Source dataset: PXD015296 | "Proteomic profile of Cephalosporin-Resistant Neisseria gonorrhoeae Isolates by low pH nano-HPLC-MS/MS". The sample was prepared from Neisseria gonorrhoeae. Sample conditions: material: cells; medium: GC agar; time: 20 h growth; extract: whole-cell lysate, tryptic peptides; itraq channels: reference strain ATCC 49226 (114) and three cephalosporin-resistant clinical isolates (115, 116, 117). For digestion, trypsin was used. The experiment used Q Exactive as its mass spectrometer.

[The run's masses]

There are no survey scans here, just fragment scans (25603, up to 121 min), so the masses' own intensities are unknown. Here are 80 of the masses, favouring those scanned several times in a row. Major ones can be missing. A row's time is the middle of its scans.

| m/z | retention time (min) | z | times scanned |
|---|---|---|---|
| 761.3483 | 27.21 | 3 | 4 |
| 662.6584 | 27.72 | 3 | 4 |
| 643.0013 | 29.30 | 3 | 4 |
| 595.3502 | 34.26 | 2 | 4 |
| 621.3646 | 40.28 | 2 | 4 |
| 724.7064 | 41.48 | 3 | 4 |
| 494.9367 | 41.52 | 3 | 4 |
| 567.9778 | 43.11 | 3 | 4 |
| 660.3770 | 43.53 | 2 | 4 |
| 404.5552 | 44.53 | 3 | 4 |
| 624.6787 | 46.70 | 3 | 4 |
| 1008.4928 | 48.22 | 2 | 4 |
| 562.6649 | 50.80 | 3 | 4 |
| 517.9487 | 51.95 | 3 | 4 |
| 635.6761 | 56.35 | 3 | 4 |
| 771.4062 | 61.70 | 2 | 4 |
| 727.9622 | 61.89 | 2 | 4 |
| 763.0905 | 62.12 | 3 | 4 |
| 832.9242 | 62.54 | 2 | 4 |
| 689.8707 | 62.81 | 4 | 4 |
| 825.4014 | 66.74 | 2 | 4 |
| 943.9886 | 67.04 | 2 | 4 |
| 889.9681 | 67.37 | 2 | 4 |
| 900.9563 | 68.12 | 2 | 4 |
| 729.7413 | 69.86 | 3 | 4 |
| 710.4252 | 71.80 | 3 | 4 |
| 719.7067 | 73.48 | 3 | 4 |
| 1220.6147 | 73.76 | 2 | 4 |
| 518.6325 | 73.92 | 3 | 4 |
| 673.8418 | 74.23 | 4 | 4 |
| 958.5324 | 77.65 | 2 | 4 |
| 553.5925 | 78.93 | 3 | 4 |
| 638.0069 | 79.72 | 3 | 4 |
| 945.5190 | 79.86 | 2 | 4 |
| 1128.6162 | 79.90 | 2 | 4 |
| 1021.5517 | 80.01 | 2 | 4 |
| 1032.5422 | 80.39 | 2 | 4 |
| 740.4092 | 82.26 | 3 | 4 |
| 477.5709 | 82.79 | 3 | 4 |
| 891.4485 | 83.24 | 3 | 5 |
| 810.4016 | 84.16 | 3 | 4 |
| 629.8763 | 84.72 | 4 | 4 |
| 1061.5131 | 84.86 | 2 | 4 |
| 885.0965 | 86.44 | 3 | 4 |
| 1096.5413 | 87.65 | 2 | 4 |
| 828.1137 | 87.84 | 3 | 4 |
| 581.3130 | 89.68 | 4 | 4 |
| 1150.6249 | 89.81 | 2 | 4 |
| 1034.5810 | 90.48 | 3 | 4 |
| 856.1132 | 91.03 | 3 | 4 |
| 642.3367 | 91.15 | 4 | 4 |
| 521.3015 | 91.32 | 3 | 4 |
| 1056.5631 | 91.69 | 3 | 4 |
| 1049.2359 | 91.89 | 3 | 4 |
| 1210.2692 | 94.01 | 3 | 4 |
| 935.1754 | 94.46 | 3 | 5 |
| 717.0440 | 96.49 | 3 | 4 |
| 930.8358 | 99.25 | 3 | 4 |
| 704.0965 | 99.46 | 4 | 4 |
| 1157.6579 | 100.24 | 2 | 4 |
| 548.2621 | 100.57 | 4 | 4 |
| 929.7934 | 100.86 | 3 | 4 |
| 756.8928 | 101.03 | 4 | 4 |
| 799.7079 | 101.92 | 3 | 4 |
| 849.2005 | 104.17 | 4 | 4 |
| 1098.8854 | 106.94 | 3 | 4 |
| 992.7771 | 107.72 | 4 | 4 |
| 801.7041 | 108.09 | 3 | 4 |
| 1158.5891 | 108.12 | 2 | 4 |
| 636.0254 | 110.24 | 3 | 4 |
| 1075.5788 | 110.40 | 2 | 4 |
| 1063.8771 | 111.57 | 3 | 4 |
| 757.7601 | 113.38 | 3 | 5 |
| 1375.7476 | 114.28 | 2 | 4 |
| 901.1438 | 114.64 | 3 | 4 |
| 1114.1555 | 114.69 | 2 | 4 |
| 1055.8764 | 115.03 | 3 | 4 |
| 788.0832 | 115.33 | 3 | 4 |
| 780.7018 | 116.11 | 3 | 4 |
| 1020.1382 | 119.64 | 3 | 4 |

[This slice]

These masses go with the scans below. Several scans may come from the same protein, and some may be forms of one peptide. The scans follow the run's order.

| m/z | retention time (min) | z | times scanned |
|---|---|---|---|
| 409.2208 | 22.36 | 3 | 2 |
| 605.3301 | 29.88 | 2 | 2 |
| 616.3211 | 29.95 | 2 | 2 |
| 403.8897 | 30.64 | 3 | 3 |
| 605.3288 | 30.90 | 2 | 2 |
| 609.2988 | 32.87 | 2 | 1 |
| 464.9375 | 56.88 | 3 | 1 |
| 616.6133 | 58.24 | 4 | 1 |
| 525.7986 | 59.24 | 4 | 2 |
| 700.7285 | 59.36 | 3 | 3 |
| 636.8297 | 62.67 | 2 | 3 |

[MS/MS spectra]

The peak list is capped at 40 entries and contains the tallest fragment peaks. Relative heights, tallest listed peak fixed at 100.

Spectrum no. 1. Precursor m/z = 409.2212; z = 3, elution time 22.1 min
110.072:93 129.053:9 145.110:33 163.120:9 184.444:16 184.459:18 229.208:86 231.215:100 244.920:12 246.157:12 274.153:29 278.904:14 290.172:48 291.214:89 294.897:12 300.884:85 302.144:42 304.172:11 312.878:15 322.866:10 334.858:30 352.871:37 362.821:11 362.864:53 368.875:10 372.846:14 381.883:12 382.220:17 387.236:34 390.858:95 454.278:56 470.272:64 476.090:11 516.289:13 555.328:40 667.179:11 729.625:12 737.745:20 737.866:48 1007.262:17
Identified fragments: imm. H 110.072, tag ion 145.110, a1 246.157, b1 274.153, y1 291.214, b2 387.236, y2 454.278, b3-CH4SO 470.272, y3 555.328
Best candidate: [iTRAQ4plex]-ELM[Oxidation]HTYK[iTRAQ4plex] 99%
Source protein: Inosine-5'-monophosphate dehydrogenase (guaB, Q5F8H4)

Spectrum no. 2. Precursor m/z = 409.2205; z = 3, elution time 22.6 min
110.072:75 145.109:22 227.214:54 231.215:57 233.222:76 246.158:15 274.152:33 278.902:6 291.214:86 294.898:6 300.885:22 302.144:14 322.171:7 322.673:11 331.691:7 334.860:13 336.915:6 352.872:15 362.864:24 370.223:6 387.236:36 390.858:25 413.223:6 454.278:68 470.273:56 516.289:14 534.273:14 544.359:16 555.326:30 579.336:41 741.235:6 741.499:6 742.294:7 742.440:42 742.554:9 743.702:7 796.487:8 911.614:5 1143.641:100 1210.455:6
Same precursor as scan 1. Shared peaks include scan 1's b1, b2, y1, y2 and y3.
Identified fragments: imm. H 110.072, tag ion 145.109, a1 246.158, b1 274.152, y1 291.214, b2 387.236, y2 454.278, b3-CH4SO 470.273, b3 534.273, y3 555.326
Best candidate: [iTRAQ4plex]-ELM[Oxidation]HTYK[iTRAQ4plex] 99%
Source protein: Inosine-5'-monophosphate dehydrogenase (guaB, Q5F8H4)

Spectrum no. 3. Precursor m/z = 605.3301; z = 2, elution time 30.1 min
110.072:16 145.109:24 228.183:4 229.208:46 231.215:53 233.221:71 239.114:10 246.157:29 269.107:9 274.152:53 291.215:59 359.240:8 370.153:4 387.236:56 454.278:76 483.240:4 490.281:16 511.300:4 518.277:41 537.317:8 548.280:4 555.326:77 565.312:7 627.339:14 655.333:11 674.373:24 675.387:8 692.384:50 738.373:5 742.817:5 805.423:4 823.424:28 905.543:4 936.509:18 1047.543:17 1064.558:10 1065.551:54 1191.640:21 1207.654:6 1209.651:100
Compared with scan 2, the neutral mass is about 15.99 Da lighter. Shared peaks include that scan's b1, b2, y1, y2 and y3. Moved by the same mass: that scan's b3 to 518.277.
Identified fragments: imm. H 110.072, tag ion 145.109, int(HT) 239.114, a1 246.157, int(MH) 269.107, b1 274.152, y1 291.215, a2 359.240, int(MHT) 370.153, b2 387.236, y2 454.278, int(LMHT) 483.240, a3 490.281, b3 518.277, y3-H2O 537.317, y3 555.326, a4 627.339, b4 655.333, y4-H2O 674.373, y4 692.384, b5-H2O 738.373, y5 823.424, y6 936.509, precursor 1209.651
Best candidate: [iTRAQ4plex]-ELMHTYK[iTRAQ4plex] 99%
Source protein: Inosine-5'-monophosphate dehydrogenase (guaB, Q5F8H4)

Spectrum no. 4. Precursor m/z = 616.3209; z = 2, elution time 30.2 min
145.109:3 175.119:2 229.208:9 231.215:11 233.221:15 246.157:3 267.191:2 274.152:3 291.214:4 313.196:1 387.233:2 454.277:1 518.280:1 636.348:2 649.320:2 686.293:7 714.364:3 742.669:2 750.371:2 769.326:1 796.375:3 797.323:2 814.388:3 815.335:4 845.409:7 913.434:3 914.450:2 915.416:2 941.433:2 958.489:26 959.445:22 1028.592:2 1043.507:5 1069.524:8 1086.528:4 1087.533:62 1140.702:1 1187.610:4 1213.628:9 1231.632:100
Identified fragments: none
Best candidate: no reliable match

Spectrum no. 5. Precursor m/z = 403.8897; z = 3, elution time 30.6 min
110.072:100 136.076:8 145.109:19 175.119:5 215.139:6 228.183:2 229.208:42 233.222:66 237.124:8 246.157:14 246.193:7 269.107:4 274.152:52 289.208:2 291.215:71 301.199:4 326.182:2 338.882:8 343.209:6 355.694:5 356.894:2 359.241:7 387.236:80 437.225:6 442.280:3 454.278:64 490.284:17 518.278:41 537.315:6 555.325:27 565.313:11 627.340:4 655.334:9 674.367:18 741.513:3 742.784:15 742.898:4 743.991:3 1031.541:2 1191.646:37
Same neutral mass as scan 3, at another charge. Recurring here: scan 3's b1, b2, b3, b4, y1, y2 and y3.
Identified fragments: imm. H 110.072, imm. Y 136.076, tag ion 145.109, a1 246.157, int(MH) 269.107, b1 274.152, y1 291.215, a2 359.241, b2 387.236, y2 454.278, a3 490.284, b3 518.278, y3-H2O 537.315, y3 555.325, a4 627.340, b4 655.334
Best candidate: [iTRAQ4plex]-ELMHTYK[iTRAQ4plex] 99%
Source protein: Inosine-5'-monophosphate dehydrogenase (guaB, Q5F8H4)

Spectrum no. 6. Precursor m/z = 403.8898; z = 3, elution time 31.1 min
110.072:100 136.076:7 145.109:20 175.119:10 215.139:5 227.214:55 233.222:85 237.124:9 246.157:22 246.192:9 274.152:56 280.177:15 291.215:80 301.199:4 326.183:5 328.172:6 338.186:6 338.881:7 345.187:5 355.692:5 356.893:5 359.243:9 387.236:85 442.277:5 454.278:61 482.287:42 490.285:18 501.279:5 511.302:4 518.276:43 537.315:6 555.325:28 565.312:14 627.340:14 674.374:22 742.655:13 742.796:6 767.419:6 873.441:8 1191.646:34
The same precursor as scan 5. Shared peaks include that scan's b1, b2, b3, y1, y2 and y3.
Identified fragments: imm. H 110.072, imm. Y 136.076, tag ion 145.109, a1 246.157, b1 274.152, y1 291.215, b4++ 328.172, y4-NH3++ 338.186, a2 359.243, b2 387.236, y2 454.278, a3 490.285, b3 518.276, y3-H2O 537.315, y3 555.325, y4-H2O 674.374
Best candidate: [iTRAQ4plex]-ELMHTYK[iTRAQ4plex] 99%
Source protein: Inosine-5'-monophosphate dehydrogenase (guaB, Q5F8H4)

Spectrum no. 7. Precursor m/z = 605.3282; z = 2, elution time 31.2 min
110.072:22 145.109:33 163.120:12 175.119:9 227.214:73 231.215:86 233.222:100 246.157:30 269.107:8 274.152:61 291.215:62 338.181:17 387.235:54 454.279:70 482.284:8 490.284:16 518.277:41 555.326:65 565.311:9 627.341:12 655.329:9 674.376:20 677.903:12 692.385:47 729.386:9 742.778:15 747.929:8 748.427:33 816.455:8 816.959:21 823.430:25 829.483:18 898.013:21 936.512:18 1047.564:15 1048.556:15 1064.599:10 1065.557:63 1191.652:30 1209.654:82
Same precursor as scan 3. Recurring here: scan 3's b2, b3, y1, y2, y3, y4, y5 and y6.
Identified fragments: imm. H 110.072, tag ion 145.109, a1 246.157, int(MH) 269.107, b1 274.152, y1 291.215, y4-NH3++ 338.181, b2 387.235, y2 454.279, a3 490.284, b3 518.277, y3 555.326, y4-H2O 674.376, y4 692.385, y5 823.430, y6 936.512, precursor 1209.654
Best candidate: [iTRAQ4plex]-ELMHTYK[iTRAQ4plex] 99%
Source protein: Inosine-5'-monophosphate dehydrogenase (guaB, Q5F8H4)

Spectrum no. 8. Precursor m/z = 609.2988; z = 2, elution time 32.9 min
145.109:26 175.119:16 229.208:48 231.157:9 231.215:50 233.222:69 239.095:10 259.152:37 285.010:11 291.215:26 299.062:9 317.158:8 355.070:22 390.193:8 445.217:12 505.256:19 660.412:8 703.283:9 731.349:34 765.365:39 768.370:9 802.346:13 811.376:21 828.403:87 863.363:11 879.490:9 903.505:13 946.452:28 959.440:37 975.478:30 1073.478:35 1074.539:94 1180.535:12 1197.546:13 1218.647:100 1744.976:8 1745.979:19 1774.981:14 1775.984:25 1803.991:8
Identified fragments: tag ion 145.109, y1 175.119, a1 231.157, b1 259.152, b2 390.193, y4 505.256, y6 731.349, y7-NH3 811.376, y7 828.403, y8 959.440
Best candidate: [iTRAQ4plex]-NMPPEMQAR 99%
Source protein: Inosine-5'-monophosphate dehydrogenase (guaB, Q5F8H4)

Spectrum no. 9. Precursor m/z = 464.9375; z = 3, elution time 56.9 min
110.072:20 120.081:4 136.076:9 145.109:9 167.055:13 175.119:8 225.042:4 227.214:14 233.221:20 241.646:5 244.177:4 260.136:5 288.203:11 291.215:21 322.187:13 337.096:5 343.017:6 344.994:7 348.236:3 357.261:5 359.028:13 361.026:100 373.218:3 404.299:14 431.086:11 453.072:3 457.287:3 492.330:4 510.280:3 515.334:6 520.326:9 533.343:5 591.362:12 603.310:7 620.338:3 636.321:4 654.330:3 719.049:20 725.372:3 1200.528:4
Identified fragments: imm. H 110.072, imm. Y 136.076, tag ion 145.109, b1 244.177, y1 291.215, b2 357.261, y2 404.299, a3 492.330, y3-H2O 515.334, b3 520.326, y3 533.343, b4 591.362
Best candidate: [iTRAQ4plex]-VLYAMHELK[iTRAQ4plex] with an M+1 precursor 90%
Source protein: DNA gyrase subunit A (gyrA, P48371)

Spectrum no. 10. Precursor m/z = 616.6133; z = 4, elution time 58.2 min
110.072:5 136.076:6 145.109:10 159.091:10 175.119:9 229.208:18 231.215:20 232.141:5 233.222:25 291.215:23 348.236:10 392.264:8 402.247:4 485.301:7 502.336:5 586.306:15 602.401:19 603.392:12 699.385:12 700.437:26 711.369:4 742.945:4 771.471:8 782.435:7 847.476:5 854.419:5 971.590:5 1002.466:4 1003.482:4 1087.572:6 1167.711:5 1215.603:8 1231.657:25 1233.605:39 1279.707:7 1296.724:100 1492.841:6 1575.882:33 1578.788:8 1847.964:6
Identified fragments: imm. H 110.072, tag ion 145.109, y1 175.119, y4-NH3 485.301, y4 502.336, y5 603.392, y6 700.437, b5 711.369, y7 771.471, y9 971.590, y11 1167.711, b9-NH3 1279.707, b9 1296.724, b11 1492.841, b12-H2O 1575.882
Best candidate: [iTRAQ4plex]-RHESGVVK[iTRAQ4plex]DPVTVAPTTLIR 90%
Source protein: Inosine-5'-monophosphate dehydrogenase (guaB, Q5F8H4)

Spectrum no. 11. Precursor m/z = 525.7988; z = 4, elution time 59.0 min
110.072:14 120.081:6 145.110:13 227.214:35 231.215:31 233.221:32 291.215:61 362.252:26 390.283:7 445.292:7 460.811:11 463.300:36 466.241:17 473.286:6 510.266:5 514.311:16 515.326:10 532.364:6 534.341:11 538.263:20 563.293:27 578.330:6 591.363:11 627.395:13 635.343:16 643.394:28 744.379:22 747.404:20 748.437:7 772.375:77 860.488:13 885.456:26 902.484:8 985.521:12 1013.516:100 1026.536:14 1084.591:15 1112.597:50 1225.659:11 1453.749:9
Identified fragments: imm. H 110.072, tag ion 145.110, y1 291.215, y2 362.252, y3-H2O 445.292, y3 463.300, a3 510.266, y4 534.341, b3 538.263, a5 744.379, b5 772.375, b6 885.456, a7 985.521, b7 1013.516, a8 1084.591, b8 1112.597, b9 1225.659, b12 1453.749
Best candidate: [iTRAQ4plex]-ETYPHIQVIGGNIATAK[iTRAQ4plex] 99%
Source protein: Inosine-5'-monophosphate dehydrogenase (guaB, Q5F8H4)

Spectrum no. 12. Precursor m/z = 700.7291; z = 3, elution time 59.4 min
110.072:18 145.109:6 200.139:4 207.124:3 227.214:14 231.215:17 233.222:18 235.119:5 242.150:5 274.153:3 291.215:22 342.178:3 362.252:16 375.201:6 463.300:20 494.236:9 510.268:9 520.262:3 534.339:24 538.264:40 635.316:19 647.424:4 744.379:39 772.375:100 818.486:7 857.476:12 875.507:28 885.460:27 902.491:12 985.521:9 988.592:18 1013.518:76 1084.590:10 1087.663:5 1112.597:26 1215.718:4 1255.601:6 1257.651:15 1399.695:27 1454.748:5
Same neutral mass as scan 11, in a different charge state and at about the same time. Recurring here: scan 11's b5, b6, b7, b8, y1, y2, y3 and y4.
Identified fragments: imm. H 110.072, tag ion 145.109, int(PH-CO) 207.124, int(PH) 235.119, int(IQ) 242.150, b1 274.153, y1 291.215, int(IGGN) 342.178, y2 362.252, b2 375.201, y3 463.300, a3 510.268, y4 534.339, b3 538.264, b4 635.316, y5 647.424, a5 744.379, b5 772.375, y7 818.486, y8 875.507, b6 885.460, a7 985.521, y9 988.592, b7 1013.518, a8 1084.590, y10 1087.663, b8 1112.597, y11 1215.718
Best candidate: [iTRAQ4plex]-ETYPHIQVIGGNIATAK[iTRAQ4plex] 99%
Source protein: Inosine-5'-monophosphate dehydrogenase (guaB, Q5F8H4)

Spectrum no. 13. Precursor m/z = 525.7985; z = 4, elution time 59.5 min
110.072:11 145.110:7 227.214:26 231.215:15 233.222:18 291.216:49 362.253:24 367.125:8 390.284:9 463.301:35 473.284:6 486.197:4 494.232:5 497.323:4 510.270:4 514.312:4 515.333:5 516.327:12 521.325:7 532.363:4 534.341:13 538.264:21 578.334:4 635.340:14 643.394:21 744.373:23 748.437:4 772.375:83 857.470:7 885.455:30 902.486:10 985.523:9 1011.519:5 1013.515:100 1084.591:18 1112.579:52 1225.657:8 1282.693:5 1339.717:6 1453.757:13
Same neutral mass as scan 12, in a different charge state and at about the same time. Shared peaks include that scan's b5, b6, b7, b8, y1, y2, y3 and y4.
Identified fragments: imm. H 110.072, tag ion 145.110, y1 291.216, y2 362.253, y3 463.301, a3 510.270, y4-H2O 516.327, y4 534.341, b3 538.264, b5 772.375, a6 857.470, b6 885.455, a7 985.523, b7 1013.515, a8 1084.591, b8 1112.579, b9 1225.657, b10 1282.693, b11 1339.717, b12 1453.757
Best candidate: [iTRAQ4plex]-ETYPHIQVIGGNIATAK[iTRAQ4plex] 99%
Source protein: Inosine-5'-monophosphate dehydrogenase (guaB, Q5F8H4)

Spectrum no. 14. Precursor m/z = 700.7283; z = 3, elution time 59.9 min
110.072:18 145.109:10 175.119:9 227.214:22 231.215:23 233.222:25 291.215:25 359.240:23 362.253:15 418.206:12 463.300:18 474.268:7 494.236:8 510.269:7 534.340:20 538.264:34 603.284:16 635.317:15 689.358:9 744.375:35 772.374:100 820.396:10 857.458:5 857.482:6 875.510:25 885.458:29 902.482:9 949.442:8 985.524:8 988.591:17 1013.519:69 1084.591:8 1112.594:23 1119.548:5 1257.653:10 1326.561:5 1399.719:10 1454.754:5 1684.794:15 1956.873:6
Same neutral mass as scan 13, in a different charge state and at about the same time. Recurring here: that scan's b5, b6, b7, b8, y1, y2, y3 and y4.
Identified fragments: imm. H 110.072, tag ion 145.109, y1 291.215, y2 362.253, y3 463.300, a3 510.269, y4 534.340, b3 538.264, b4 635.317, b5 772.374, y8 875.510, b6 885.458, a7 985.524, y9 988.591, b7 1013.519, a8 1084.591, b8 1112.594
Best candidate: [iTRAQ4plex]-ETYPHIQVIGGNIATAK[iTRAQ4plex] 99%
Source protein: Inosine-5'-monophosphate dehydrogenase (guaB, Q5F8H4)

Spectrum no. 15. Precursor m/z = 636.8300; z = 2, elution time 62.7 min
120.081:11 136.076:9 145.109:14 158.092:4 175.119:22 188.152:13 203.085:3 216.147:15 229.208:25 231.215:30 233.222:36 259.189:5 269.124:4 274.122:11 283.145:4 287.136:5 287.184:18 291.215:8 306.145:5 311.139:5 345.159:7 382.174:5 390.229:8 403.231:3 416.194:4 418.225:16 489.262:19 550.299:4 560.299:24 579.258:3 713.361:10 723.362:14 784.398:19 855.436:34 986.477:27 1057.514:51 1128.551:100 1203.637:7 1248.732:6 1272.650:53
Identified fragments: imm. F 120.081, imm. Y 136.076, tag ion 145.109, y1-NH3 158.092, y1 175.119, a1 188.152, int(AM) 203.085, b1 216.147, a2 259.189, int(AMA) 274.122, int(YF-CO) 283.145, y2-NH3 287.136, b2 287.184, int(AAY) 306.145, int(YF) 311.139, int(AMAA) 345.159, int(AYF) 382.174, a3 390.229, y3 403.231, b3 418.225, b4 489.262, y4 550.299, b5 560.299, y5 713.361, b6 723.362, y6 784.398, y7 855.436, y8 986.477, y9 1057.514, precursor 1272.650
Best candidate: [iTRAQ4plex]-AAMAAYFVER 99%
Source protein: Heme biosynthesis protein HemY (NGO_0960, Q5F838)

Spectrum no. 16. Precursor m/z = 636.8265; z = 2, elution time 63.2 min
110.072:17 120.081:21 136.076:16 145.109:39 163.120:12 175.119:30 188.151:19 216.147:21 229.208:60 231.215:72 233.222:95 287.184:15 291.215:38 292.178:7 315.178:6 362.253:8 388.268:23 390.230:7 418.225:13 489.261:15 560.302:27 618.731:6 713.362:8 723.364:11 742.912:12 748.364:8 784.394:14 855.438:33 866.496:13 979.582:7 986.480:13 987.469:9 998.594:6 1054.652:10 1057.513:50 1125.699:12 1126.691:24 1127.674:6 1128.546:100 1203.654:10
The same precursor as scan 15. The peaks in common include that scan's b5, b6, y1, y5, y6, y7, y8 and y9.
Identified fragments: imm. F 120.081, imm. Y 136.076, tag ion 145.109, y1 175.119, a1 188.151, b1 216.147, b2 287.184, a3 390.230, b3 418.225, b4 489.261, b5 560.302, y5 713.362, b6 723.364, y6 784.394, y7 855.438, y8 986.480, y9 1057.513
Best candidate: [iTRAQ4plex]-AAMAAYFVER 90%
Source protein: Heme biosynthesis protein HemY (NGO_0960, Q5F838)

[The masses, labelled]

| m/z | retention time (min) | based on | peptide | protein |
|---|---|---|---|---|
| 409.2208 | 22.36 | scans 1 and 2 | [iTRAQ4plex]-ELM[Oxidation]HTYK[iTRAQ4plex] | guaB |
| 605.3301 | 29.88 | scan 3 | [iTRAQ4plex]-ELMHTYK[iTRAQ4plex] | guaB |
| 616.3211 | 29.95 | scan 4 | no label | - |
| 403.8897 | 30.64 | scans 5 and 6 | [iTRAQ4plex]-ELMHTYK[iTRAQ4plex] | guaB |
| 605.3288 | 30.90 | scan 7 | [iTRAQ4plex]-ELMHTYK[iTRAQ4plex] | guaB |
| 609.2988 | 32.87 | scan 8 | [iTRAQ4plex]-NMPPEMQAR | guaB |
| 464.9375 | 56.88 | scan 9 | [iTRAQ4plex]-VLYAMHELK[iTRAQ4plex] with an M+1 precursor | gyrA |
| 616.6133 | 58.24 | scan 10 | [iTRAQ4plex]-RHESGVVK[iTRAQ4plex]DPVTVAPTTLIR | guaB |
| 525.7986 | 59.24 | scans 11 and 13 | [iTRAQ4plex]-ETYPHIQVIGGNIATAK[iTRAQ4plex] | guaB |
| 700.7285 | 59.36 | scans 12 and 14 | [iTRAQ4plex]-ETYPHIQVIGGNIATAK[iTRAQ4plex] | guaB |
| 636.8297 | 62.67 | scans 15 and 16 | [iTRAQ4plex]-AAMAAYFVER | Heme biosynthesis protein HemY (Q5F838) |

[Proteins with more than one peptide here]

- Scans 1, 2, 3, 5, 6, 7, 8, 10, 11, 12, 13 and 14: 4 peptides of Inosine-5'-monophosphate dehydrogenase (guaB, Q5F8H4). These scans cover residues 72-80, 87-106, 173-179 and 266-282 of its 487 residues.